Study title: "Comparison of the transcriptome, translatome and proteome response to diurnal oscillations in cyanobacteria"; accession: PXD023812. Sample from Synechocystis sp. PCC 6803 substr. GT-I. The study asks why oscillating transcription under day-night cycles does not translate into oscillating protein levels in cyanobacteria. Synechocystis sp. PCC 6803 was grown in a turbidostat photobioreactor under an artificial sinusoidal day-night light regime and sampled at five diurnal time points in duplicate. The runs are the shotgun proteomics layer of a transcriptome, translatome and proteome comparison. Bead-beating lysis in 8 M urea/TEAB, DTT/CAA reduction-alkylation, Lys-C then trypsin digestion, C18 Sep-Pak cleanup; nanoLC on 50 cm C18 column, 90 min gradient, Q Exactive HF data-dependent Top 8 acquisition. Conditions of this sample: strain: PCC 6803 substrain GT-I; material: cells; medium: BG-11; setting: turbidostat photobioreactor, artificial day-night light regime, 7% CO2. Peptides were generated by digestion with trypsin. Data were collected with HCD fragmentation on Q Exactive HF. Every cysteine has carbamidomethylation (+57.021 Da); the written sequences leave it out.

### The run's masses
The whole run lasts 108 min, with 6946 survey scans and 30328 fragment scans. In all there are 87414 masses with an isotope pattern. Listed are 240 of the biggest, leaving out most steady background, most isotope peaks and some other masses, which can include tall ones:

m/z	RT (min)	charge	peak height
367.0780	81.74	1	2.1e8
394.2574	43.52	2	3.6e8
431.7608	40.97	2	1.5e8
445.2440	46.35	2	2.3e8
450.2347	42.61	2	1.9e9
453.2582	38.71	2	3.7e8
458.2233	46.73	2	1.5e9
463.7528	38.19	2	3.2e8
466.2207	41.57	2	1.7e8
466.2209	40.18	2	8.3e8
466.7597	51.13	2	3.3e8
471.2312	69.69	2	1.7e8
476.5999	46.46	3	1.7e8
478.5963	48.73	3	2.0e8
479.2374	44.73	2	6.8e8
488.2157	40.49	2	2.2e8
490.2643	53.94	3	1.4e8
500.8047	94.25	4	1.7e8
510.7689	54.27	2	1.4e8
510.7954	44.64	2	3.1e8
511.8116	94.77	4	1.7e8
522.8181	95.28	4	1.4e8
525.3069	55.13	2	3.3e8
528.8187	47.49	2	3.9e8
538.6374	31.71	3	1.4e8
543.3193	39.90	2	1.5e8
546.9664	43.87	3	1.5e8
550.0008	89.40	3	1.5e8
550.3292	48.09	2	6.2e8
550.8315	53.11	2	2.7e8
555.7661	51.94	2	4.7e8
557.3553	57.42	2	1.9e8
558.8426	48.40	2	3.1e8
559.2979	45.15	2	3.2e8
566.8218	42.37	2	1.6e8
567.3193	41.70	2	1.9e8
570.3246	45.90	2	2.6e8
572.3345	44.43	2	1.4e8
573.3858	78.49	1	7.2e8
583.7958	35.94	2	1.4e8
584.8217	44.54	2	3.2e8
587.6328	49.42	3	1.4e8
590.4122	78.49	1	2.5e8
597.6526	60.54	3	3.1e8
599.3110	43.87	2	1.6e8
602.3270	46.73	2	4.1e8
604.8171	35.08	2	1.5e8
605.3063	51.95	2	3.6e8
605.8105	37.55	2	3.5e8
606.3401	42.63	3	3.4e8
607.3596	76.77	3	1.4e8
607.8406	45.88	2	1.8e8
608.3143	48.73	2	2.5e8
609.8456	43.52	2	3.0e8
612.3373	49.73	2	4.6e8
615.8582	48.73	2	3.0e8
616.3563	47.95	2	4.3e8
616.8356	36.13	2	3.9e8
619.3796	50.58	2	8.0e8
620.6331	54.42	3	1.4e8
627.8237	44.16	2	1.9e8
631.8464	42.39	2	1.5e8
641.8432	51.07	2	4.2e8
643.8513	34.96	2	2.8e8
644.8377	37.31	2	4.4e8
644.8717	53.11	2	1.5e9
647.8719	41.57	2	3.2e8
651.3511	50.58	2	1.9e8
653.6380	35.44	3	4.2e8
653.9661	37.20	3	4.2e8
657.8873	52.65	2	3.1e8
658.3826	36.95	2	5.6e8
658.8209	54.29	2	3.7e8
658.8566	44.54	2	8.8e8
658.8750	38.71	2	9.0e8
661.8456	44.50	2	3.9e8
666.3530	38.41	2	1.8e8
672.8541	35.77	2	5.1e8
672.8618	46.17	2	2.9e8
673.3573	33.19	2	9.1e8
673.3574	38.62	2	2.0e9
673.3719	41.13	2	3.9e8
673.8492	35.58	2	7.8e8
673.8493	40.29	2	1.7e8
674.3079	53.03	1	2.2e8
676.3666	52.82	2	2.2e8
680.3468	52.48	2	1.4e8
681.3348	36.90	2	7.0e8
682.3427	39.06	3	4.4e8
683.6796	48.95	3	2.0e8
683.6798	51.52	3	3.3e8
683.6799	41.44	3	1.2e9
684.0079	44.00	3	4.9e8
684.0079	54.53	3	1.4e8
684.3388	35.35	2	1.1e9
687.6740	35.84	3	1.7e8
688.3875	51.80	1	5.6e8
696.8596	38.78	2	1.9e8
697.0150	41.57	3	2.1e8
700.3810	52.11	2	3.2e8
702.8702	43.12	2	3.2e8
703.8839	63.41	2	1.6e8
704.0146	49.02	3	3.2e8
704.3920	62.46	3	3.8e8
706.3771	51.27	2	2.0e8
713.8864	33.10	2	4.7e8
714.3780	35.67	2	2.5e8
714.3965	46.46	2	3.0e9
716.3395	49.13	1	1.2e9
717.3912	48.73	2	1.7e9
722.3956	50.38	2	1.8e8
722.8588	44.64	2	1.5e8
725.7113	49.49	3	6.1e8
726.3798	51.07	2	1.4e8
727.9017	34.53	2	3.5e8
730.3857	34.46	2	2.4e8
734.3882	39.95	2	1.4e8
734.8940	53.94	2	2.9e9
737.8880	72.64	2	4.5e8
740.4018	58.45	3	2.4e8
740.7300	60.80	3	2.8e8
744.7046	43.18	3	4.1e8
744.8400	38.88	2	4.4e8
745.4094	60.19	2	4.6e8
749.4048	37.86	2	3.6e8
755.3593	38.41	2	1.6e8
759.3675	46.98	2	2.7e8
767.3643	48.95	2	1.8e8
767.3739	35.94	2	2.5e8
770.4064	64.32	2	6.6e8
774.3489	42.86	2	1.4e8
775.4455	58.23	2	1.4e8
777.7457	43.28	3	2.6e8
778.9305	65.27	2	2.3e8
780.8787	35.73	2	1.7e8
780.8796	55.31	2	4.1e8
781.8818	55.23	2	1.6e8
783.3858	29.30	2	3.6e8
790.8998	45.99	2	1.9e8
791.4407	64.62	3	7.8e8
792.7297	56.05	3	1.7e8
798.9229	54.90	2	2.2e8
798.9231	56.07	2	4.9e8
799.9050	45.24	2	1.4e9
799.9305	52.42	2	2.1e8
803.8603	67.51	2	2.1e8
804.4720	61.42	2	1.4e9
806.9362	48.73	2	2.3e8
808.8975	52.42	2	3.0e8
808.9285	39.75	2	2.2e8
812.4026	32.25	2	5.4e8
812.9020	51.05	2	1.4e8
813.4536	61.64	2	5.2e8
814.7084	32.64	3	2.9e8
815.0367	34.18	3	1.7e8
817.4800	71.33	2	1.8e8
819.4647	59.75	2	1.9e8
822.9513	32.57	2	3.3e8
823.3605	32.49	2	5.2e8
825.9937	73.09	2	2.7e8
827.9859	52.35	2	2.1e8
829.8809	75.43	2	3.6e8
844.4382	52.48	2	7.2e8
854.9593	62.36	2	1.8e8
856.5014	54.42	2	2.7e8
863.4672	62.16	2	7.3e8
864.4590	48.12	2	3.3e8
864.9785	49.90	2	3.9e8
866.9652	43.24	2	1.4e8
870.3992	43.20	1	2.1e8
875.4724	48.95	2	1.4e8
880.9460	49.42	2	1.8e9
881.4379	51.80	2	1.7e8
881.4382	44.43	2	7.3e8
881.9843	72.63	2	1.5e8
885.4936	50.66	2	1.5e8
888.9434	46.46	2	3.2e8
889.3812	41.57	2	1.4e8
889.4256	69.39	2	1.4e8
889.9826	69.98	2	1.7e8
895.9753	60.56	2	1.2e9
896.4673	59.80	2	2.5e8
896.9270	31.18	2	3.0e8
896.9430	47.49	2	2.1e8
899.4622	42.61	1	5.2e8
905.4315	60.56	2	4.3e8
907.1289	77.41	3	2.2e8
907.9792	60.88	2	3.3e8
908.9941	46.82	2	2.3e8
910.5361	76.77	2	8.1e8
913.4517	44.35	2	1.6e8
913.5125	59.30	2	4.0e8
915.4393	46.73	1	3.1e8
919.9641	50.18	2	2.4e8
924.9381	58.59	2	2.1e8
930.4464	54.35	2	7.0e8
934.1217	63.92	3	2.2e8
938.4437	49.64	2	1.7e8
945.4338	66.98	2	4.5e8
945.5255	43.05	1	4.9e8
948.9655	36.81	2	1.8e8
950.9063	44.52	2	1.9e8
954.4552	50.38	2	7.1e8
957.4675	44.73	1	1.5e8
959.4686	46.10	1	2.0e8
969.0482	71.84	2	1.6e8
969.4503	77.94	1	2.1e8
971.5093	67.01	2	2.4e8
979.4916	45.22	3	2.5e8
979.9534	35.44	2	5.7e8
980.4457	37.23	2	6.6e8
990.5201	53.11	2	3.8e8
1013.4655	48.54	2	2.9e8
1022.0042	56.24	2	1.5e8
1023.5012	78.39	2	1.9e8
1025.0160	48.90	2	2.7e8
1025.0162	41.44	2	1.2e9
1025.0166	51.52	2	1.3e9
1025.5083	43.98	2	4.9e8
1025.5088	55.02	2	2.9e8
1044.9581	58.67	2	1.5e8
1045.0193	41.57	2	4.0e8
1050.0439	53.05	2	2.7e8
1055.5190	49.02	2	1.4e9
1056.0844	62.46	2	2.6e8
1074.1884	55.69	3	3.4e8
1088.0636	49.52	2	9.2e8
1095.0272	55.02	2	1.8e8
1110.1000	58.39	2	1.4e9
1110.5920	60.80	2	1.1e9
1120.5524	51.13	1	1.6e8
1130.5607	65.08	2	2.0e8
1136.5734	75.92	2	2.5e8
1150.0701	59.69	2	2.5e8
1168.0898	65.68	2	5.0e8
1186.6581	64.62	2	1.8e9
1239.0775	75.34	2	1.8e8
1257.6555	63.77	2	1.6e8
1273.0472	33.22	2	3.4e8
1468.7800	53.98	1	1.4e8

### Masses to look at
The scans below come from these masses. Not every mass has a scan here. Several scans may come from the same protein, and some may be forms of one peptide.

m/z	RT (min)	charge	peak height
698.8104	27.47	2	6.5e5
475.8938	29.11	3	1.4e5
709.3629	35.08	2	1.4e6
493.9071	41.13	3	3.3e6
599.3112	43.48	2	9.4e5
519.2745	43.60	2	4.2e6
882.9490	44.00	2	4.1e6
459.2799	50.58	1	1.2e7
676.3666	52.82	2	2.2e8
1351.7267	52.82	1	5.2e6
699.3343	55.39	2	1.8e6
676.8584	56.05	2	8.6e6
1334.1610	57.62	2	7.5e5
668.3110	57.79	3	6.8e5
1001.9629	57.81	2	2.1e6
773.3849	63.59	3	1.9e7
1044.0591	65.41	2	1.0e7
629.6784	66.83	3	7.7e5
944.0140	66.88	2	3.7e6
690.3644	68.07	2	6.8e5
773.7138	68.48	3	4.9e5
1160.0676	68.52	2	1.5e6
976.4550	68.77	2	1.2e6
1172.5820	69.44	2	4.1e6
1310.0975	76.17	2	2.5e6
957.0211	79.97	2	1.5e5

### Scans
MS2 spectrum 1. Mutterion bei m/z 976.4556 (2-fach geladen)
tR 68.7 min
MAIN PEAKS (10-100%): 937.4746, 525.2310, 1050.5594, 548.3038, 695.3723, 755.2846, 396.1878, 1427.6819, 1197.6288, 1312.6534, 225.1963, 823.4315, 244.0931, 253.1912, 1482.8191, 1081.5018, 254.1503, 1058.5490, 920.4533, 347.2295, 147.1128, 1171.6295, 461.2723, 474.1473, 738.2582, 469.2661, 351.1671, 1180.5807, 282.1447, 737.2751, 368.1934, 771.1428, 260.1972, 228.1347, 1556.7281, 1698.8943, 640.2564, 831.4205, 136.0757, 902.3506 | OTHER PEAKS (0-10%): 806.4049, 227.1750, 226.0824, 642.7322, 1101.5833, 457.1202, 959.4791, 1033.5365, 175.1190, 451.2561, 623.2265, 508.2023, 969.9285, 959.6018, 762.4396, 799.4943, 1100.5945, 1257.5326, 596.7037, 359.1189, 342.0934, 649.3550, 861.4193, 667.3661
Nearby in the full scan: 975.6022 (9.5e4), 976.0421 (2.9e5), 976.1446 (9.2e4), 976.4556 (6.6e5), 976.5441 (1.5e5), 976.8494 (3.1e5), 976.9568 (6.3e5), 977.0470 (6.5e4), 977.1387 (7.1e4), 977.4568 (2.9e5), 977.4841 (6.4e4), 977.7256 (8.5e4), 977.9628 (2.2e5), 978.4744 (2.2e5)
Possible peptides:
1. [-17.0265]-QGINEDDFLNQFSNSLK (confident, 99%)
Interpreted peaks:
  147.1128 y1 +K
  260.1972 y2 +L
  347.2295 y3 +S
  461.2723 y4 +N
  548.3038 y5 +S
  695.3723 y6 +F
  823.4315 y7 +Q
  937.4746 y8 +N
  1050.5594 y9 +L
  1197.6288 y10 +F
  1312.6534 y11 +D
  1427.6819 y12 +D
  1556.7281 y13 +E
  282.1447 b3 +[-17.0265]-QGI
  396.1878 b4 +N
  525.2310 b5 +E
  640.2564 b6 +D
  755.2846 b7 +D
  902.3506 b8 +F
  1257.5326 b11 +LNQ
  806.4049 y7-NH3
  920.4533 y8-NH3
  1033.5365 y9-NH3
  508.2023 b5-NH3
  623.2265 b6-NH3
  737.2751 b7-H2O
  738.2582 b7-NH3
  254.1503 a3
  368.1934 a4
  226.0824 NE-H2O internal
  228.1347 IN internal
  244.0931 NE internal
  359.1189 NED internal
  474.1473 NEDD internal

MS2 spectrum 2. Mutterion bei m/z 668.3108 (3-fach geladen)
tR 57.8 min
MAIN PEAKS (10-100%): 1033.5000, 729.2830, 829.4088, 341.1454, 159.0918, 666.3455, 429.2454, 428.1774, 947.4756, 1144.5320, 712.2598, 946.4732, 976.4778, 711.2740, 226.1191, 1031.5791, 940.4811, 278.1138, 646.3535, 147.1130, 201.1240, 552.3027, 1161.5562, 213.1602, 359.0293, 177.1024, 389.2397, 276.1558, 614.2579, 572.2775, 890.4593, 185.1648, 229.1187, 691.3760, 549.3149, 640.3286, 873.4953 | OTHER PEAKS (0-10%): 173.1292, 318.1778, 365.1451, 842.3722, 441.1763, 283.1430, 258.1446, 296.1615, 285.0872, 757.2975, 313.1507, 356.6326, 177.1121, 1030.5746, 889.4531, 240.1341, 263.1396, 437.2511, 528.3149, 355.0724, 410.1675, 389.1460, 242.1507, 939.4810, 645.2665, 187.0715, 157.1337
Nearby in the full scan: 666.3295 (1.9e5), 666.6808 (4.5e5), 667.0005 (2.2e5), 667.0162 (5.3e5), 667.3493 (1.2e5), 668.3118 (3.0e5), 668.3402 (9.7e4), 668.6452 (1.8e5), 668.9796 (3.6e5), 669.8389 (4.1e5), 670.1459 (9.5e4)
Possible peptides:
1. WDSPQDLQGFYNYIEK (confident, 99%)
Interpreted peaks:
  147.1130 y1 +K
  276.1558 y2 +E
  389.2397 y3 +I
  552.3027 y4 +Y
  666.3455 y5 +N
  829.4088 y6 +Y
  976.4778 y7 +F
  1033.5000 y8 +G
  1161.5562 y9 +Q
  389.1460 b3 +WDS
  614.2579 b5 +PQ
  729.2830 b6 +D
  842.3722 b7 +L
  258.1446 y2-H2O
  1144.5320 y9-NH3
  572.2775 y9-H2O++
  711.2740 b6-H2O
  712.2598 b6-NH3
  201.1240 DL-CO internal
  226.1191 PQ internal
  229.1187 DL internal
  242.1507 LQ internal
  278.1138 YN internal
  313.1507 SPQ internal
  341.1454 PQD internal
  428.1774 DSPQ internal
  441.1763 YNY internal
  159.0918 immonium W

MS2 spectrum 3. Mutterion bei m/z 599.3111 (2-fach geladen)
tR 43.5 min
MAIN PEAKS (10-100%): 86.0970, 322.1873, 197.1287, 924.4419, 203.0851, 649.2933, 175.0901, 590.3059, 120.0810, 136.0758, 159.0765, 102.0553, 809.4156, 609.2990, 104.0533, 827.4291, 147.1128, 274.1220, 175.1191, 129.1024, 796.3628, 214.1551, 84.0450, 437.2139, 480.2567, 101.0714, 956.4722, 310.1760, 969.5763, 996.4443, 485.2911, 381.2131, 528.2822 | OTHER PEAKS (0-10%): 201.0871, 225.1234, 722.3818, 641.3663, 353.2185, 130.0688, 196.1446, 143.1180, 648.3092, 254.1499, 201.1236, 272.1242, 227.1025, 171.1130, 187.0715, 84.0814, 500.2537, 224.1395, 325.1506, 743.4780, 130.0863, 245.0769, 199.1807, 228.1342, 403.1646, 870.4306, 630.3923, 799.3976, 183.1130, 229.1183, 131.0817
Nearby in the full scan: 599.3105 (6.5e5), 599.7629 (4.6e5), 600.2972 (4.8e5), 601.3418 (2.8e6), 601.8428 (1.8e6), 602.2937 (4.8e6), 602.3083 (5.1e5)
Possible peptides:
1. QLEGELFAYK (confident, 99%)
Interpreted peaks:
  147.1128 y1 +K
  310.1760 y2 +Y
  381.2131 y3 +A
  528.2822 y4 +F
  641.3663 y5 +L
  827.4291 y7 +GE
  956.4722 y8 +E
  129.1024 y1-H2O
  130.0863 y1-NH3
  809.4156 y7-H2O
  224.1395 b2-H2O
  225.1234 b2-NH3
  799.3976 b7-H2O
  870.4306 b8-H2O
  101.0714 a1
  214.1551 a2
  590.3059 parent-H2O++
  84.0450 immonium E-H2O
  84.0814 immonium K-NH3
  86.0970 immonium L/I
  102.0553 immonium E
  120.0810 immonium F
  136.0758 immonium Y

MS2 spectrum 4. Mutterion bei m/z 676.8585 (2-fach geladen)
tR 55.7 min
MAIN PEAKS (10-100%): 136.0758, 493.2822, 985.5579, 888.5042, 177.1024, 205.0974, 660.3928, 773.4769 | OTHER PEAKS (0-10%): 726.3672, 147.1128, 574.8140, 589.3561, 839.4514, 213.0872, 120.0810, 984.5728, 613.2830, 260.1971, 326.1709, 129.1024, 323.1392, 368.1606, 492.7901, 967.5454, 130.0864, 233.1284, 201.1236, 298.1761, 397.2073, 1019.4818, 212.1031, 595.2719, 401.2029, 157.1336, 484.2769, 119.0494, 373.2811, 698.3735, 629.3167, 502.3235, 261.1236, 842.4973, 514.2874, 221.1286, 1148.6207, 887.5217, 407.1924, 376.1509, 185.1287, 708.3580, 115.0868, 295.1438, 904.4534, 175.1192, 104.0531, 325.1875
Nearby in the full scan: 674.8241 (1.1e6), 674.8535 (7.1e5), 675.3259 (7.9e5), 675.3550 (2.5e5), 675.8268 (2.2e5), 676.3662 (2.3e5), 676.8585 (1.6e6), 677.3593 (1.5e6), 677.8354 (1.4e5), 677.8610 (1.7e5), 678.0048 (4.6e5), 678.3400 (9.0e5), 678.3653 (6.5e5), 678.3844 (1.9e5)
Possible peptides:
1. GFYPN[+0.9840]LASEIIK (confident, 99%)
Interpreted peaks:
  147.1128 y1 +K
  260.1971 y2 +I
  373.2811 y3 +I
  502.3235 y4 +E
  589.3561 y5 +S
  660.3928 y6 +A
  773.4769 y7 +L
  888.5042 y8 +N[+0.9840]
  985.5579 y9 +P
  493.2822 y9++
  1148.6207 y10 +Y
  574.8140 y10++
  205.0974 b2 +GF
  368.1606 b3 +Y
  129.1024 y1-H2O
  130.0864 y1-NH3
  967.5454 y9-H2O
  484.2769 y9-H2O++
  177.1024 a2
  157.1336 LA-CO internal
  185.1287 LA internal
  213.0872 PN[+0.9840] internal
  233.1284 YP-CO internal
  261.1236 YP internal
  326.1709 PN[+0.9840]L internal
  376.1509 YPN[+0.9840] internal
  397.2073 PN[+0.9840]LA internal
  401.2029 LASE internal
  613.2830 PN[+0.9840]LASE internal
  120.0810 immonium F
  136.0758 immonium Y

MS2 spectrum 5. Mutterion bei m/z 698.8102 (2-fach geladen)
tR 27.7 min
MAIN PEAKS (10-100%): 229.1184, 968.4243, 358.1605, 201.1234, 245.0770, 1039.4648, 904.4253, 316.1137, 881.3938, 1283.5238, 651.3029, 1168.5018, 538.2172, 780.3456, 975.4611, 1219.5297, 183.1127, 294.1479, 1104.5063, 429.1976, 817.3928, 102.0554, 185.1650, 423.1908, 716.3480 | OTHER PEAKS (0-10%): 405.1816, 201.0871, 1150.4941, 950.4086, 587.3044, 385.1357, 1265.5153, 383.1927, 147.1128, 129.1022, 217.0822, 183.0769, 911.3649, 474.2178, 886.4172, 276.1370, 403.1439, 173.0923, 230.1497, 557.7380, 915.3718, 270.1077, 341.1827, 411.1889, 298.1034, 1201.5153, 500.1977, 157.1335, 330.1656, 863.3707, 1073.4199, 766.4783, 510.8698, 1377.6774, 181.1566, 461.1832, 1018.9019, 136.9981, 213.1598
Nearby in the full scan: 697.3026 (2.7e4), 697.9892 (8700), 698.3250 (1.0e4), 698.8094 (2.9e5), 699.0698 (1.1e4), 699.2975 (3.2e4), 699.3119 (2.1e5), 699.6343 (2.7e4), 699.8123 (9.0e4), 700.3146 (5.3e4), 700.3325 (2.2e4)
Possible peptides:
1. IDEASTELDEM[+15.9949]K (confident, 99%)
Interpreted peaks:
  147.1128 y1 +K
  294.1479 y2 +M[+15.9949]
  423.1908 y3 +E
  538.2172 y4 +D
  651.3029 y5 +L
  780.3456 y6 +E
  881.3938 y7 +T
  968.4243 y8 +S
  1039.4648 y9 +A
  1168.5018 y10 +E
  1283.5238 y11 +D
  229.1184 b2 +ID
  358.1605 b3 +E
  429.1976 b4 +A
  129.1022 y1-H2O
  230.1497 y2-CH4SO
  276.1370 y2-H2O
  405.1816 y3-H2O
  474.2178 y4-CH4SO
  587.3044 y5-CH4SO
  716.3480 y6-CH4SO
  817.3928 y7-CH4SO
  904.4253 y8-CH4SO
  950.4086 y8-H2O
  975.4611 y9-CH4SO
  1104.5063 y10-CH4SO
  1150.4941 y10-H2O
  1219.5297 y11-CH4SO
  1265.5153 y11-H2O
  411.1889 b4-H2O
  201.1234 a2
  330.1656 a3
  173.0923 EA-CO internal
  183.0769 EA-H2O internal
  201.0871 EA internal
  217.0822 DE-CO internal
  245.0770 DE internal
  298.1034 DEA-H2O internal
  316.1137 DEA internal
  403.1439 DEAS internal
  102.0554 immonium E

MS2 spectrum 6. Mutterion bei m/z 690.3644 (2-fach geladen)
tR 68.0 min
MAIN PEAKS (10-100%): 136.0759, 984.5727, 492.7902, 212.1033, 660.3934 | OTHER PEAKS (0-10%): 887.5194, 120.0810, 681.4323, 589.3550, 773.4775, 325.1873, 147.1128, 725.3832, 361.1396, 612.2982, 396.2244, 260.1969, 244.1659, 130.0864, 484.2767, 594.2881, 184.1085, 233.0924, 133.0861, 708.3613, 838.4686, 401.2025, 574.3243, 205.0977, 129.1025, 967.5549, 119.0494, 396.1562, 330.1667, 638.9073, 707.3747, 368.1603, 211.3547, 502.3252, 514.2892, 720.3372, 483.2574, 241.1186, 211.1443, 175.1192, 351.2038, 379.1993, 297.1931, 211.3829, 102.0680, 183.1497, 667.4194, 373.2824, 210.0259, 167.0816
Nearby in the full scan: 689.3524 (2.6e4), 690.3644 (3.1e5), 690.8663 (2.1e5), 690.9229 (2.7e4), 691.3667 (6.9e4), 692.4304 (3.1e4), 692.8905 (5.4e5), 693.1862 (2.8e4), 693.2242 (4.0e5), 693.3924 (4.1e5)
Relative to scan 4, this peptide measures about 27.01 Da heavier. Shared peaks include that scan's y1, y2, y3, y4, y5, y6 and y7.
Possible peptides:
1. [+27.9949]-GFYPNLASEIIK (probable, 85%)
Interpreted peaks:
  147.1128 y1 +K
  260.1969 y2 +I
  373.2824 y3 +I
  502.3252 y4 +E
  589.3550 y5 +S
  660.3934 y6 +A
  773.4775 y7 +L
  887.5194 y8 +N
  984.5727 y9 +P
  492.7902 y9++
  574.3243 y10++ +Y
  233.0924 b2 +[+27.9949]-GF
  396.1562 b3 +Y
  720.3372 b6 +PNL
  129.1025 y1-H2O
  130.0864 y1-NH3
  967.5549 y9-NH3
  484.2767 y9-NH3++
  205.0977 a2
  368.1603 a3
  184.1085 PN-CO internal
  212.1033 PN internal
  325.1873 PNL internal
  330.1667 SEI internal
  396.2244 PNLA internal
  401.2025 LASE internal
  483.2574 PNLAS internal
  612.2982 PNLASE internal
  120.0810 immonium F
  136.0759 immonium Y

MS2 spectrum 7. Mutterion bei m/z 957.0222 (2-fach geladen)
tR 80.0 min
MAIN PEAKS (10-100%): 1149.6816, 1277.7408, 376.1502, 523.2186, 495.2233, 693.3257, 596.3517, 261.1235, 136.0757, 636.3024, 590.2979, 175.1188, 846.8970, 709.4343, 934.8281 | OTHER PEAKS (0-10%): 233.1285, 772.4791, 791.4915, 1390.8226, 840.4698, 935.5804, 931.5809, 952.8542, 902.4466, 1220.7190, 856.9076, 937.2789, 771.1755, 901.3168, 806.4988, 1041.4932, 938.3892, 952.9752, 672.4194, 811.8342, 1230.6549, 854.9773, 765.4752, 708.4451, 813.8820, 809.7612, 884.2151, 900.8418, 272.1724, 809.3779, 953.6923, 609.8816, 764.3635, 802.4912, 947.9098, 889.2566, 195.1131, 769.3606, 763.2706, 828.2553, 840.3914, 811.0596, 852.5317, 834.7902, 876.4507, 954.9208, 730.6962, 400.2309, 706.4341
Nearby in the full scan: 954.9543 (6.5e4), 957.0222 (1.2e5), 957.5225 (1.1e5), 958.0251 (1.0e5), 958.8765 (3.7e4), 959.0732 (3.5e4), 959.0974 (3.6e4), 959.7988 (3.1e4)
Possible peptides:
1. [+26.0157]-YADFIGAPLVMLPVQPR (probable, 90%)
Interpreted peaks:
  175.1188 y1 +R
  272.1724 y2 +P
  400.2309 y3 +Q
  596.3517 y5 +PV
  709.4343 y6 +L
  840.4698 y7 +M
  1149.6816 y10 +PLV
  1220.7190 y11 +A
  1277.7408 y12 +G
  1390.8226 y13 +I
  261.1235 b2 +[+26.0157]-YA
  376.1502 b3 +D
  523.2186 b4 +F
  636.3024 b5 +I
  693.3257 b6 +G
  764.3635 b7 +A
  233.1285 a2
  495.2233 a4
  136.0757 immonium Y

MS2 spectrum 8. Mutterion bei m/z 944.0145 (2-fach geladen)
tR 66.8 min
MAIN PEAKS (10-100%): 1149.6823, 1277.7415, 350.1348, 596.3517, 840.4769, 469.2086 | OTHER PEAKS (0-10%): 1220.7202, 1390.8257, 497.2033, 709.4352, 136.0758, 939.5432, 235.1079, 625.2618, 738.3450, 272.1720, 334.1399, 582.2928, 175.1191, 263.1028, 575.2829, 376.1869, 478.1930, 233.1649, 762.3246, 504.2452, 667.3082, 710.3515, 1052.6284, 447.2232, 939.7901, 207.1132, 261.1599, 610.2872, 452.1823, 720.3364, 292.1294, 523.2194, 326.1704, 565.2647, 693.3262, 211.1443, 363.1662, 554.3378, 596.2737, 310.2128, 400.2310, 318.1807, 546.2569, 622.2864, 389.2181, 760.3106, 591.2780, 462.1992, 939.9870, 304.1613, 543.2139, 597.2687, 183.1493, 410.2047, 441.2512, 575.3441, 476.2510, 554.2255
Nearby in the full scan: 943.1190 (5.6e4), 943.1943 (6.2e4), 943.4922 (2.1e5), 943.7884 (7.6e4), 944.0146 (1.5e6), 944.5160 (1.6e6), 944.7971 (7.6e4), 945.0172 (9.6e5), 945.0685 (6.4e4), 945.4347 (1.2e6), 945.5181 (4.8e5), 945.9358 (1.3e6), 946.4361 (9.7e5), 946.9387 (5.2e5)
Against scan 7, the neutral mass is about 26.02 Da lighter. The peaks in common include that scan's y3, y5, y6, y7, y10, y11, y12 and y13. Moved by the same mass: that scan's b2 to 235.1079, b3 to 350.1348, b4 to 497.2033, b5 to 610.2872, b6 to 667.3082.
Possible peptides:
1. YADFIGAPLVMLPVQPR (confident, 99%)
Interpreted peaks:
  175.1191 y1 +R
  272.1720 y2 +P
  400.2310 y3 +Q
  596.3517 y5 +PV
  709.4352 y6 +L
  840.4769 y7 +M
  939.5432 y8 +V
  1052.6284 y9 +L
  1149.6823 y10 +P
  575.3441 y10++
  1220.7202 y11 +A
  1277.7415 y12 +G
  1390.8257 y13 +I
  235.1079 b2 +YA
  350.1348 b3 +D
  497.2033 b4 +F
  610.2872 b5 +I
  667.3082 b6 +G
  738.3450 b7 +A
  720.3364 b7-H2O
  207.1132 a2
  469.2086 a4
  582.2928 a5
  710.3515 a7
  183.1493 PL-CO internal
  211.1443 PL internal
  233.1649 FI-CO internal
  261.1599 FI internal
  263.1028 DF internal
  310.2128 PLV internal
  318.1807 FIG internal
  334.1399 ADF internal
  376.1869 DFI internal
  389.2181 FIGA internal
  441.2512 PLVM internal
  447.2232 ADFI internal
  554.3378 PLVML internal
  136.0758 immonium Y

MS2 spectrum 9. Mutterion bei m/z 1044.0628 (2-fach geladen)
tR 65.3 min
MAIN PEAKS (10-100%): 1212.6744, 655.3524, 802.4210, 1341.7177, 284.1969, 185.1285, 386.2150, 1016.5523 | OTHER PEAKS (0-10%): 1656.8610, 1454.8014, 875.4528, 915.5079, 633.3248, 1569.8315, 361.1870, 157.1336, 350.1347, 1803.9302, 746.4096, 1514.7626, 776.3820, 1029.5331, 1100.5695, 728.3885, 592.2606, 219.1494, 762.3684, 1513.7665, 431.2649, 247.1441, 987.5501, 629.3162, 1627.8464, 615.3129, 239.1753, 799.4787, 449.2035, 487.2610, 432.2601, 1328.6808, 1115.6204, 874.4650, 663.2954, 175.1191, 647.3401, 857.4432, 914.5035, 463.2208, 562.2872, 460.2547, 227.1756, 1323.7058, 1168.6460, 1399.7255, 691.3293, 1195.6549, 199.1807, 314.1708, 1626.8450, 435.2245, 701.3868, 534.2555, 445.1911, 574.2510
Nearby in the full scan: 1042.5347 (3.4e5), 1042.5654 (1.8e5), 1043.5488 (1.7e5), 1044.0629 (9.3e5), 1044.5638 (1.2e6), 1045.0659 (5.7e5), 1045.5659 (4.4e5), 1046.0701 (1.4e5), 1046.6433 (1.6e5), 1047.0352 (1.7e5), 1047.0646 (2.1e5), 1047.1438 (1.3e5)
Possible peptides:
1. ALVFSDLEPVTIFPATPNR (confident, 99%)
Interpreted peaks:
  175.1191 y1 +R
  386.2150 y3 +PN
  487.2610 y4 +T
  655.3524 y6 +PA
  802.4210 y7 +F
  915.5079 y8 +I
  1016.5523 y9 +T
  1115.6204 y10 +V
  1212.6744 y11 +P
  1341.7177 y12 +E
  1454.8014 y13 +L
  1569.8315 y14 +D
  1656.8610 y15 +S
  1803.9302 y16 +F
  185.1285 b2 +AL
  284.1969 b3 +V
  431.2649 b4 +F
  633.3248 b6 +SD
  746.4096 b7 +L
  875.4528 b8 +E
  1195.6549 y11-NH3
  1323.7058 y12-H2O
  615.3129 b6-H2O
  857.4432 b8-H2O
  157.1336 a2
  219.1494 VF-CO internal
  247.1441 VF internal
  350.1347 FSD internal
  445.1911 SDLE internal
  449.2035 VFSD internal
  463.2208 FSDL internal

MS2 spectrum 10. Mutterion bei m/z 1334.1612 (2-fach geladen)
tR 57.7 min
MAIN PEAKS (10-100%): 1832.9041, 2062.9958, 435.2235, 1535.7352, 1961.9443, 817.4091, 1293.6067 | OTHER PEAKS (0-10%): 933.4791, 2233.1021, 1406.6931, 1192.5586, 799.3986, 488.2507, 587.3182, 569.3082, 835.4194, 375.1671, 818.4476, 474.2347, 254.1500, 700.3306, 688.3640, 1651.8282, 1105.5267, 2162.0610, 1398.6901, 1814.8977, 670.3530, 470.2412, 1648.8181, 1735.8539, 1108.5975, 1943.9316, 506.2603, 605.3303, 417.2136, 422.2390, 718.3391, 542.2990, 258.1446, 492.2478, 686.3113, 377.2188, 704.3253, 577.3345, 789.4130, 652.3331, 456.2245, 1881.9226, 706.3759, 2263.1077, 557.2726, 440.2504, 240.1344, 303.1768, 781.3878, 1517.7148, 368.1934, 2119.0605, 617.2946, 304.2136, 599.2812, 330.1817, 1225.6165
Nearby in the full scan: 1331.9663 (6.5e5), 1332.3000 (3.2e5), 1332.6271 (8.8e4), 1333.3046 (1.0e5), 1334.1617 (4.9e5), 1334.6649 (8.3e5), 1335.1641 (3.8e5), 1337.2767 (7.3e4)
Possible peptides:
1. LGSFTVTEPSIELTSGDDRINPGVY (confident, 99%)
Interpreted peaks:
  435.2235 y4
  818.4476 y7 +RIN
  933.4791 y8 +D
  1105.5267 y10 +GD
  1192.5586 y11 +S
  1293.6067 y12 +T
  1406.6931 y13 +L
  1535.7352 y14 +E
  1648.8181 y15 +I
  1735.8539 y16 +S
  1832.9041 y17 +P
  1961.9443 y18 +E
  2062.9958 y19 +T
  2162.0610 y20 +V
  2263.1077 y21 +T
  258.1446 b3 +LGS
  506.2603 b5 +FT
  605.3303 b6 +V
  706.3759 b7 +T
  835.4194 b8 +E
  2119.0605 b20
  2233.1021 b21 +N
  417.2136 y4-H2O
  1517.7148 y14-H2O
  1814.8977 y17-H2O
  1943.9316 y18-H2O
  240.1344 b3-H2O
  488.2507 b5-H2O
  587.3182 b6-H2O
  688.3640 b7-H2O
  817.4091 b8-H2O
  577.3345 a6
  254.1500 PGV internal
  368.1934 NPGV internal

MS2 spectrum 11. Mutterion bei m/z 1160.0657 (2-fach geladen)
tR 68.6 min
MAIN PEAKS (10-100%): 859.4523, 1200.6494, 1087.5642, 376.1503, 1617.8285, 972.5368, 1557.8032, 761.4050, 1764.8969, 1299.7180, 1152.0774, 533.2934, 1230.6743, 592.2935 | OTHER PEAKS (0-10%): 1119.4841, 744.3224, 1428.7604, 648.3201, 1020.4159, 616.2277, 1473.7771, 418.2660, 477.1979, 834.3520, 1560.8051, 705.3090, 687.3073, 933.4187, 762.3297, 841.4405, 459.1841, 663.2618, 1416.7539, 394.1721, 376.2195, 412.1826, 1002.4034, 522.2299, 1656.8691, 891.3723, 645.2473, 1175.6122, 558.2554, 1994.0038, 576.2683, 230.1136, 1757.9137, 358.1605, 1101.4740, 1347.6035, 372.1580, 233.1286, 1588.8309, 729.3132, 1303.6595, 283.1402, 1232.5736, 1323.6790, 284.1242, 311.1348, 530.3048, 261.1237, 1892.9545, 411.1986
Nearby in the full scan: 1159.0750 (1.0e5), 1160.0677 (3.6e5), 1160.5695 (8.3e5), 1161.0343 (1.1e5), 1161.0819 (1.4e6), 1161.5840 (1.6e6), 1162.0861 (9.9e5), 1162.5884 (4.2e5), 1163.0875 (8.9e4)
Possible peptides:
1. N[+0.9840]APYDTVEEVLDIPGLSETQK (confident, 98%)
Interpreted peaks:
  376.2195 y3 +TQK
  592.2935 y5 +SE
  859.4523 y8 +PGL
  972.5368 y9 +I
  1087.5642 y10 +D
  1200.6494 y11 +L
  1299.7180 y12 +V
  1428.7604 y13 +E
  1557.8032 y14 +E
  1656.8691 y15 +V
  1757.9137 y16 +T
  284.1242 b3 +N[+0.9840]AP
  663.2618 b6 +YDT
  762.3297 b7 +V
  891.3723 b8 +E
  1020.4159 b9 +E
  1119.4841 b10 +V
  1232.5736 b11 +L
  1347.6035 b12 +D
  841.4405 y8-H2O
  645.2473 b6-H2O
  744.3224 b7-H2O
  1002.4034 b9-H2O
  1101.4740 b10-H2O
  230.1136 TQ internal
  233.1286 PY-CO internal
  261.1237 PY internal
  358.1605 VEE internal
  376.1503 PYD internal
  477.1979 PYDT internal
  576.2683 PYDTV internal
  705.3090 PYDTVE internal

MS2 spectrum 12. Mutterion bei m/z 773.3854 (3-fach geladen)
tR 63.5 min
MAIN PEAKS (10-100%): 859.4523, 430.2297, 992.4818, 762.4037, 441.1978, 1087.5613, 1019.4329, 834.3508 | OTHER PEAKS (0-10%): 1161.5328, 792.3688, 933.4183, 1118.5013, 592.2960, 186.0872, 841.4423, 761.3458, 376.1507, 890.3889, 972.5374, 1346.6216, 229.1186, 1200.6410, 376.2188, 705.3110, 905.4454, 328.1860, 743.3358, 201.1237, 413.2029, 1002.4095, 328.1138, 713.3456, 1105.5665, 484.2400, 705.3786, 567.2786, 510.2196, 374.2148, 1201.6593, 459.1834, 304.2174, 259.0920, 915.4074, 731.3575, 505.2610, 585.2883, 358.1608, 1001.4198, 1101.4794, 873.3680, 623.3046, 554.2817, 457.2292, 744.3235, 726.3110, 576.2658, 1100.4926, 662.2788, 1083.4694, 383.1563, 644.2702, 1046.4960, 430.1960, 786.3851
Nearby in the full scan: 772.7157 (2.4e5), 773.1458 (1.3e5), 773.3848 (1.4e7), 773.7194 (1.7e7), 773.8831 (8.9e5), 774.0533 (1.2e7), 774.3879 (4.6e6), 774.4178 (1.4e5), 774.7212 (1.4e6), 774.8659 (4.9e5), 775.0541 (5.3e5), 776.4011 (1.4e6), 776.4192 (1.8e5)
Compared with scan 11, this peptide measures about 0.98 Da lighter. The peaks in common include that scan's y3, y5, y8, y9, y10 and y11. Moved by the same mass: scan 11's b6 to 662.2788, b7 to 761.3458, b8 to 890.3889, b9 to 1019.4329, b10 to 1118.5013.
Possible peptides:
1. NAPYDTVEEVLDIPGLSETQK (confident, 99%)
Interpreted peaks:
  376.2188 y3 +TQK
  505.2610 y4 +E
  592.2960 y5 +S
  705.3786 y6 +L
  762.4037 y7 +G
  859.4523 y8 +P
  430.2297 y8++
  972.5374 y9 +I
  1087.5613 y10 +D
  1200.6410 y11 +L
  186.0872 b2 +NA
  662.2788 b6
  761.3458 b7 +V
  890.3889 b8 +E
  1019.4329 b9 +E
  1118.5013 b10 +V
  1346.6216 b12 +LD
  841.4423 y8-H2O
  644.2702 b6-H2O
  743.3358 b7-H2O
  744.3235 b7-NH3
  873.3680 b8-NH3
  1001.4198 b9-H2O
  1002.4095 b9-NH3
  1100.4926 b10-H2O
  1101.4794 b10-NH3
  201.1237 TV internal
  229.1186 VE internal
  259.0920 EE internal
  328.1860 VLD internal
  358.1608 VEE internal
  376.1507 PYD internal
  457.2292 VEEV internal
  484.2400 PGLSE internal
  576.2658 PYDTV internal
  585.2883 PGLSET internal
  705.3110 PYDTVE internal

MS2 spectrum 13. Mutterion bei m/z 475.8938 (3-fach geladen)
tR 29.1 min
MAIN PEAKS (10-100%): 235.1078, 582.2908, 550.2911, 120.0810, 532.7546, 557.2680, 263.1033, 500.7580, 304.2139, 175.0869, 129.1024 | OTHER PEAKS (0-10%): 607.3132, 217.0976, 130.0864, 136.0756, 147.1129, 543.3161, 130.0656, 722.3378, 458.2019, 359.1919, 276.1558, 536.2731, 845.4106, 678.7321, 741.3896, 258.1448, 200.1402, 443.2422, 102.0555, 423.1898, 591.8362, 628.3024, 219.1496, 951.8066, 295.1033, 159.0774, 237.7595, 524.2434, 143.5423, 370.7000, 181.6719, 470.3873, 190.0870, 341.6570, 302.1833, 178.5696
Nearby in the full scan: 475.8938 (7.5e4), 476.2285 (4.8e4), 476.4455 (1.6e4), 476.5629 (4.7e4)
Possible peptides:
1. DFVDRAN[+0.9840]AIM[+15.9949]EK (confident, 98%)
Interpreted peaks:
  147.1129 y1 +K
  276.1558 y2 +E
  423.1898 y3 +M[+15.9949]
  536.2731 y4 +I
  607.3132 y5 +A
  722.3378 y6 +N[+0.9840]
  532.7546 y9++ +DRA
  582.2908 y10++ +V
  263.1033 b2 +DF
  129.1024 y1-H2O
  130.0864 y1-NH3
  258.1448 y2-H2O
  130.0656 y2-NH3++
  359.1919 y3-CH4SO
  543.3161 y5-CH4SO
  500.7580 y9-CH4SO++
  524.2434 y9-NH3++
  550.2911 y10-CH4SO++
  235.1078 a2
  458.2019 DRAN[+0.9840] internal
  102.0555 immonium E
  120.0810 immonium F

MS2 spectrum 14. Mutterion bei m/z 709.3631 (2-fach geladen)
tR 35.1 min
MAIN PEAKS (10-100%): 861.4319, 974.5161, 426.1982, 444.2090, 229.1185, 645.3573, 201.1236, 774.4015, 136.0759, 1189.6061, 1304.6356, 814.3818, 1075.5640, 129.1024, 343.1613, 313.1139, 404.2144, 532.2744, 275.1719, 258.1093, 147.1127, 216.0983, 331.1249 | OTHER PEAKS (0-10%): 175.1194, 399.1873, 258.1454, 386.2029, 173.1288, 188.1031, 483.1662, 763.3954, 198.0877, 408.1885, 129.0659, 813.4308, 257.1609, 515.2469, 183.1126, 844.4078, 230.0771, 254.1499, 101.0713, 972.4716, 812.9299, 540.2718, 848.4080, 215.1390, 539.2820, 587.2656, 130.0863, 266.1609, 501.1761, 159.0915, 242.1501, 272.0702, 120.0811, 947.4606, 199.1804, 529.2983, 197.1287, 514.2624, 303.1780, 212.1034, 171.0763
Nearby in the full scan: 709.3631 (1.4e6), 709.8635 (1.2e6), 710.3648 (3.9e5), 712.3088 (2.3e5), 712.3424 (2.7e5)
Possible peptides:
1. IN[+0.9840]NTLSELQEQK (confident, 99%)
Interpreted peaks:
  147.1127 y1 +K
  275.1719 y2 +Q
  404.2144 y3 +E
  532.2744 y4 +Q
  645.3573 y5 +L
  774.4015 y6 +E
  861.4319 y7 +S
  974.5161 y8 +L
  1075.5640 y9 +T
  1189.6061 y10 +N
  1304.6356 y11 +N[+0.9840]
  229.1185 b2 +IN[+0.9840]
  343.1613 b3 +N
  444.2090 b4 +T
  129.1024 y1-H2O
  130.0863 y1-NH3
  257.1609 y2-H2O
  258.1454 y2-NH3
  386.2029 y3-H2O
  514.2624 y4-H2O
  515.2469 y4-NH3
  844.4078 y7-NH3
  426.1982 b4-H2O
  539.2820 b5-H2O
  540.2718 b5-NH3
  201.1236 a2
  188.1031 NT-CO internal
  197.1287 TL-H2O internal
  198.0877 NT-H2O internal
  215.1390 TL internal
  216.0983 NT internal
  230.0771 N[+0.9840]N internal
  242.1501 LQ internal
  258.1093 QE internal
  313.1139 N[+0.9840]NT-H2O internal
  331.1249 N[+0.9840]NT internal
  101.0713 immonium Q

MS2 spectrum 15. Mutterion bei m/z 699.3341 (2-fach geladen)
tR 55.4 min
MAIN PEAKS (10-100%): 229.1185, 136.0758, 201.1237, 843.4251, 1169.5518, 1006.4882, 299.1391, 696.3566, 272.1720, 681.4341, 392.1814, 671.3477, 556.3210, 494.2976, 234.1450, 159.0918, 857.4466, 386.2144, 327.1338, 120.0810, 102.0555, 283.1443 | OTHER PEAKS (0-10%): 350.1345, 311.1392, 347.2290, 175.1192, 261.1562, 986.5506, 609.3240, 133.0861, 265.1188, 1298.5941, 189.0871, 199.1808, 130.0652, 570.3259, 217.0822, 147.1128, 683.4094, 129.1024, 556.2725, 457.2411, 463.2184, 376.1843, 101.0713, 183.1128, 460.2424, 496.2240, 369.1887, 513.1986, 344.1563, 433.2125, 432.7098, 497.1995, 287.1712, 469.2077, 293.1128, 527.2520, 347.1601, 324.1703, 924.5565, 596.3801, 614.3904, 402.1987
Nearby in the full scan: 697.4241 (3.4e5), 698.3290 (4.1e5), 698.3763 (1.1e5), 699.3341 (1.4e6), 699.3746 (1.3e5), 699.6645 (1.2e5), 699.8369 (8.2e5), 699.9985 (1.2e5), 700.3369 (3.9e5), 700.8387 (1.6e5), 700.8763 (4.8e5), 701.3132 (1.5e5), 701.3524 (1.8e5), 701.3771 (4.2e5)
Possible peptides:
1. VEYYFSDFLSK (confident, 99%)
Interpreted peaks:
  147.1128 y1 +K
  234.1450 y2 +S
  347.2290 y3 +L
  494.2976 y4 +F
  609.3240 y5 +D
  696.3566 y6 +S
  843.4251 y7 +F
  1006.4882 y8 +Y
  1169.5518 y9 +Y
  1298.5941 y10 +E
  229.1185 b2 +VE
  392.1814 b3 +Y
  129.1024 y1-H2O
  201.1237 a2
  265.1188 EY-CO internal
  283.1443 YF-CO internal
  293.1128 EY internal
  299.1391 YY-CO internal
  311.1392 YF internal
  327.1338 YY internal
  350.1345 FSD internal
  376.1843 DFL internal
  463.2184 SDFL internal
  497.1995 FSDF internal
  513.1986 YFSD internal
  102.0555 immonium E
  120.0810 immonium F
  136.0758 immonium Y

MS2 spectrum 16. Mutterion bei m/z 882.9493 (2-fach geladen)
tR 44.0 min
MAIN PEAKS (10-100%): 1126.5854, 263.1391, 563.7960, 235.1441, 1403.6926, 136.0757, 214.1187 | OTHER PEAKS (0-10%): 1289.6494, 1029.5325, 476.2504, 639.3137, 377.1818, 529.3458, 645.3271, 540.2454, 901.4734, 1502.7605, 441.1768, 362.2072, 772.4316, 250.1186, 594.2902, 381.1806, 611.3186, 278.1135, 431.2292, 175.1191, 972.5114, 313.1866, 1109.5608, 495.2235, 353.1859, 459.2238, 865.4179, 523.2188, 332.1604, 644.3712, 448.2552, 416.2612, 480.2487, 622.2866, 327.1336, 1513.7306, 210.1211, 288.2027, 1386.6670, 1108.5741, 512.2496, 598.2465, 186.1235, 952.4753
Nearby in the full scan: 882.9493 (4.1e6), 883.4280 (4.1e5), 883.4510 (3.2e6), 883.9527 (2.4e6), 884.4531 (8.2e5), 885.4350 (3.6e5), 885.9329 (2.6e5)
Possible peptides:
1. YVVNYPGAEQDLQIR (confident, 99%)
Interpreted peaks:
  175.1191 y1 +R
  288.2027 y2 +I
  416.2612 y3 +Q
  529.3458 y4 +L
  644.3712 y5 +D
  772.4316 y6 +Q
  901.4734 y7 +E
  972.5114 y8 +A
  1029.5325 y9 +G
  1126.5854 y10 +P
  563.7960 y10++
  1289.6494 y11 +Y
  645.3271 y11++
  1403.6926 y12 +N
  1502.7605 y13 +V
  263.1391 b2 +YV
  362.2072 b3 +V
  476.2504 b4 +N
  639.3137 b5 +Y
  1108.5741 y10-H2O
  1109.5608 y10-NH3
  1386.6670 y12-NH3
  459.2238 b4-NH3
  622.2866 b5-NH3
  235.1441 a2
  448.2552 a4
  611.3186 a5
  186.1235 VN-CO internal
  214.1187 VN internal
  250.1186 NY-CO internal
  278.1135 NY internal
  313.1866 VVN internal
  377.1818 VNY internal
  598.2465 PGAEQD internal
  136.0757 immonium Y

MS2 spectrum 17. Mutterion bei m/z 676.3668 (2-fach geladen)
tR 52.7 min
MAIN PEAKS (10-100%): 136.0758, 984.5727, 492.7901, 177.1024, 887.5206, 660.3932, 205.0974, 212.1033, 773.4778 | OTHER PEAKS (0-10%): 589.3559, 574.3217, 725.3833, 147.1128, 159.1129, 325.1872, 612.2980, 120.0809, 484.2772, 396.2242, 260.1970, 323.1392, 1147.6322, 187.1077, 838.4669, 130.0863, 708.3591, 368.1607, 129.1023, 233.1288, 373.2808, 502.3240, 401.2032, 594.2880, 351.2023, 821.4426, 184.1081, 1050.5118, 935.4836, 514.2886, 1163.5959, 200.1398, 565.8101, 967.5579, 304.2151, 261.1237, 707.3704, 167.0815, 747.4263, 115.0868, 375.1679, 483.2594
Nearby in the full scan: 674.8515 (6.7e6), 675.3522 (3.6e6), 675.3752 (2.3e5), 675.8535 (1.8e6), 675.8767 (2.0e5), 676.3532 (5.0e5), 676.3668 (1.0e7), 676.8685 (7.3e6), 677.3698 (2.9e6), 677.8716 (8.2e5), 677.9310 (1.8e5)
Relative to scan 4, this peptide measures about 0.98 Da lighter. The peaks in common include that scan's b3, y1, y2, y3, y4, y5, y6 and y7. Moved by the same mass, divided by the ion's charge: scan 4's y8 to 887.5206, y9 to 984.5727, y9++ to 492.7901, y10 to 1147.6322, y10++ to 574.3217.
Possible peptides:
1. GFYPNLASEIIK (confident, 99%)
Interpreted peaks:
  147.1128 y1 +K
  260.1970 y2 +I
  373.2808 y3 +I
  502.3240 y4 +E
  589.3559 y5 +S
  660.3932 y6 +A
  773.4778 y7 +L
  887.5206 y8 +N
  984.5727 y9 +P
  492.7901 y9++
  1147.6322 y10 +Y
  574.3217 y10++
  205.0974 b2 +GF
  368.1607 b3 +Y
  129.1023 y1-H2O
  130.0863 y1-NH3
  484.2772 y9-NH3++
  565.8101 y10-NH3++
  177.1024 a2
  184.1081 PN-CO internal
  212.1033 PN internal
  233.1288 YP-CO internal
  261.1237 YP internal
  325.1872 PNL internal
  375.1679 YPN internal
  396.2242 PNLA internal
  401.2032 LASE internal
  483.2594 PNLAS internal
  612.2980 PNLASE internal
  120.0809 immonium F
  136.0758 immonium Y

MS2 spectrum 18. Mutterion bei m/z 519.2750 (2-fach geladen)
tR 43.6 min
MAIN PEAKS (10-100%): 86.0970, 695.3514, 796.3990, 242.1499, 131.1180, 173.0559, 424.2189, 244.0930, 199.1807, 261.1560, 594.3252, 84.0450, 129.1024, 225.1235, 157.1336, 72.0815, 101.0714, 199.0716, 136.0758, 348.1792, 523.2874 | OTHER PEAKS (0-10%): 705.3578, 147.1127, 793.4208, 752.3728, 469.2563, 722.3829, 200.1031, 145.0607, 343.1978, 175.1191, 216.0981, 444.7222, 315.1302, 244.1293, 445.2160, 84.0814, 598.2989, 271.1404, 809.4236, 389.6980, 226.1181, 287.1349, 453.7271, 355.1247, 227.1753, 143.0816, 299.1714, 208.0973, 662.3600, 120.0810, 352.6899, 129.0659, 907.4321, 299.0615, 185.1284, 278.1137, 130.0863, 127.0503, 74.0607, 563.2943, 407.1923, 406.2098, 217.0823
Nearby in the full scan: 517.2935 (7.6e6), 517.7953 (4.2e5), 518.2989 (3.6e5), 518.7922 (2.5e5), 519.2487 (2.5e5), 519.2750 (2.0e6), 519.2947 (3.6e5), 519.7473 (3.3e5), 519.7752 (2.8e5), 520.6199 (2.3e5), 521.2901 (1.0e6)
Possible peptides:
1. LQTPEFFR (confident, 99%)
Interpreted peaks:
  175.1191 y1 +R
  469.2563 y3 +FF
  598.2989 y4 +E
  695.3514 y5 +P
  348.1792 y5++
  796.3990 y6 +T
  242.1499 b2 +LQ
  343.1978 b3 +T
  389.6980 y6-H2O++
  907.4321 y7-NH3
  453.7271 y7-H2O++
  225.1235 b2-NH3
  74.0607 immonium T
  84.0450 immonium E-H2O
  86.0970 immonium L/I
  101.0714 immonium Q
  120.0810 immonium F

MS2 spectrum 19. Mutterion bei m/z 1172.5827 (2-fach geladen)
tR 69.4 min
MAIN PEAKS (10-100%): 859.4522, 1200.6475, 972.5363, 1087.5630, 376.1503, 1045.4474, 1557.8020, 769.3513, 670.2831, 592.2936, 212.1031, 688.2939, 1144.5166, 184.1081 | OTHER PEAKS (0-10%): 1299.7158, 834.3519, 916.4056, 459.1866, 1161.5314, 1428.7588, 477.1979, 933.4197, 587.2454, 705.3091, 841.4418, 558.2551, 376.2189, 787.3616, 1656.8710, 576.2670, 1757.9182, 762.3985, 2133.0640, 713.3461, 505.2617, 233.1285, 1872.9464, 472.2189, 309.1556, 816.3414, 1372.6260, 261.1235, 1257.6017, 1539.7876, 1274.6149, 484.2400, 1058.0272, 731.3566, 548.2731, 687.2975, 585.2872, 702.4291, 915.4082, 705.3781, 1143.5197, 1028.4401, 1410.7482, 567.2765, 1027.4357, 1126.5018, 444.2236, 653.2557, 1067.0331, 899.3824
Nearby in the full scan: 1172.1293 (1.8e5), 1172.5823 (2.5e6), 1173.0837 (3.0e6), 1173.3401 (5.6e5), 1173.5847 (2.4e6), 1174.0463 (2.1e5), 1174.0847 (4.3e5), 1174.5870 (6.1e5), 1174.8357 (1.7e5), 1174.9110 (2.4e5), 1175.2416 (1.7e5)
Compared with scan 12, the neutral mass is about 26.02 Da heavier. The peaks in common include that scan's y4, y5, y6, y7, y8, y9, y10 and y11. Moved by the same mass: scan 12's b2 to 212.1031, b6 to 688.2939, b7 to 787.3616, b8 to 916.4056, b9 to 1045.4474.
Possible peptides:
1. [+26.0157]-NAPYDTVEEVLDIPGLSETQK (likely, 80%)
Interpreted peaks:
  376.2189 y3 +TQK
  505.2617 y4 +E
  592.2936 y5 +S
  705.3781 y6 +L
  762.3985 y7 +G
  859.4522 y8 +P
  972.5363 y9 +I
  1087.5630 y10 +D
  1200.6475 y11 +L
  1299.7158 y12 +V
  1428.7588 y13 +E
  1557.8020 y14 +E
  1656.8710 y15 +V
  1757.9182 y16 +T
  1872.9464 y17 +D
  2133.0640 y19 +PY
  1067.0331 y19++
  212.1031 b2 +[+26.0157]-NA
  309.1556 b3 +P
  472.2189 b4 +Y
  587.2454 b5 +D
  688.2939 b6 +T
  787.3616 b7 +V
  916.4056 b8 +E
  1045.4474 b9 +E
  1144.5166 b10 +V
  1257.6017 b11 +L
  1372.6260 b12 +D
  841.4418 y8-H2O
  1410.7482 y13-H2O
  1539.7876 y14-H2O
  1058.0272 y19-H2O++
  670.2831 b6-H2O
  769.3513 b7-H2O
  899.3824 b8-NH3
  1027.4357 b9-H2O
  1126.5018 b10-H2O
  184.1081 a2
  444.2236 a4
  233.1285 PY-CO internal
  261.1235 PY internal
  376.1503 PYD internal
  477.1979 PYDT internal
  484.2400 PGLSE internal
  576.2670 PYDTV internal
  585.2872 PGLSET internal
  705.3091 PYDTVE internal
  1028.4401 b9-H2O M+1

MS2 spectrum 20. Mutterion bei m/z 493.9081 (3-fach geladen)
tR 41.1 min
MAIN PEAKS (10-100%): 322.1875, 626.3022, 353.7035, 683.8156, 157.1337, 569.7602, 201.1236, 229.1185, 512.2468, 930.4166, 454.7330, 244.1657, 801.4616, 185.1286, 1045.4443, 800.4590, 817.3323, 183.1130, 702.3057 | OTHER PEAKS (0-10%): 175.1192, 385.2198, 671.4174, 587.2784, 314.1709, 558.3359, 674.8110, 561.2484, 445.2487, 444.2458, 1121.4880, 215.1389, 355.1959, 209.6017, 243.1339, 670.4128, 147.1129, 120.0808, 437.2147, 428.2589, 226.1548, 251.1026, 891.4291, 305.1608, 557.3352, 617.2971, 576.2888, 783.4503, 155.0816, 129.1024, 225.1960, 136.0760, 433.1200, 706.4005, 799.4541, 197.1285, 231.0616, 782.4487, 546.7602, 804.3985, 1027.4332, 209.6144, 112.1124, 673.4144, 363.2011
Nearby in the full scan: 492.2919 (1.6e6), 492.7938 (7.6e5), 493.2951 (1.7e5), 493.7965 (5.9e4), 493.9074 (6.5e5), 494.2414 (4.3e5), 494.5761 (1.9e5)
Possible peptides:
1. IDLN[+0.9840]N[+0.9840]SDIRDFR (confident, 99%)
Interpreted peaks:
  175.1192 y1 +R
  322.1875 y2 +F
  437.2147 y3 +D
  706.4005 y5 +IR
  353.7035 y5++
  454.7330 y7++ +SD
  512.2468 y8++ +N[+0.9840]
  569.7602 y9++ +N[+0.9840]
  626.3022 y10++ +L
  683.8156 y11++ +D
  229.1185 b2 +ID
  305.1608 y2-NH3
  576.2888 y4-NH3
  804.3985 y6-NH3
  891.4291 y7-NH3
  1121.4880 y9-NH3
  561.2484 y9-NH3++
  617.2971 y10-H2O++
  674.8110 y11-H2O++
  201.1236 a2
  231.0616 N[+0.9840]N[+0.9840] internal
  385.2198 DIR internal
  433.1200 N[+0.9840]N[+0.9840]SD internal
  120.0808 immonium F

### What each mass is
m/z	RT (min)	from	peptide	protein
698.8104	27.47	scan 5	IDEASTELDEM[+15.9949]K	Slr6012 protein (Q6YRT3)
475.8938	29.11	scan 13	DFVDRAN[+0.9840]AIM[+15.9949]EK	Slr6012 protein (Q6YRT3)
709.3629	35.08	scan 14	IN[+0.9840]NTLSELQEQK	Slr6012 protein (Q6YRT3)
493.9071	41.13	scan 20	IDLN[+0.9840]N[+0.9840]SDIRDFR	psbU
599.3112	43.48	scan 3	QLEGELFAYK	Slr6012 protein (Q6YRT3)
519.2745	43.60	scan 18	LQTPEFFR	nadK2
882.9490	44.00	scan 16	YVVNYPGAEQDLQIR	Slr6012 protein (Q6YRT3)
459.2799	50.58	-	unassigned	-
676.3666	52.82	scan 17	GFYPNLASEIIK	psbU
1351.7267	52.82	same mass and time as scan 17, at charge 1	GFYPNLASEIIK	psbU
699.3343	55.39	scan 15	VEYYFSDFLSK	Slr6012 protein (Q6YRT3)
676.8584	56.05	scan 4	GFYPN[+0.9840]LASEIIK	psbU
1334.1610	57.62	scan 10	LGSFTVTEPSIELTSGDDRINPGVY	psbU
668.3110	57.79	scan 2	WDSPQDLQGFYNYIEK	Slr6012 protein (Q6YRT3)
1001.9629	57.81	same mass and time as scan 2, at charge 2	WDSPQDLQGFYNYIEK	Slr6012 protein (Q6YRT3)
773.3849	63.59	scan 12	NAPYDTVEEVLDIPGLSETQK	psbU
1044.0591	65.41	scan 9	ALVFSDLEPVTIFPATPNR	nadK2
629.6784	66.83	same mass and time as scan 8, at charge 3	YADFIGAPLVMLPVQPR	Slr6012 protein (Q6YRT3)
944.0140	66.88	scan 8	YADFIGAPLVMLPVQPR	Slr6012 protein (Q6YRT3)
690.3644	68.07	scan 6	[+27.9949]-GFYPNLASEIIK	psbU
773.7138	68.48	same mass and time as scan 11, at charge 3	N[+0.9840]APYDTVEEVLDIPGLSETQK	psbU
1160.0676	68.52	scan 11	N[+0.9840]APYDTVEEVLDIPGLSETQK	psbU
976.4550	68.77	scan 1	[-17.0265]-QGINEDDFLNQFSNSLK	Slr6012 protein (Q6YRT3)
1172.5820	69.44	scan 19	[+26.0157]-NAPYDTVEEVLDIPGLSETQK (uncertain)	psbU, if the peptide is right
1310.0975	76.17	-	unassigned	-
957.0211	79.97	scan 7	[+26.0157]-YADFIGAPLVMLPVQPR	Slr6012 protein (Q6YRT3)

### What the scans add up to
- Scans 1, 2, 3, 5, 7, 8, 13, 14, 15 and 16: 9 peptides of Slr6012 protein (slr6012, Q6YRT3). These scans cover residues 76-87, 168-177, 377-393, 437-469, 506-516, 623-634, 650-664 and 685-696 of its 730 residues.
- Scans 4, 6, 10, 11, 12, 17 and 20: 4 peptides of Photosystem II extrinsic protein U (psbU, Q55332). These scans cover residues 53-64, 68-100 and 107-131 of its 131 residues. Scan 19 may belong here too.
- Scans 9 and 18: 2 peptides of NAD kinase 2 (nadK2, P74430). These scans cover residues 225-243 and 276-283 of its 305 residues.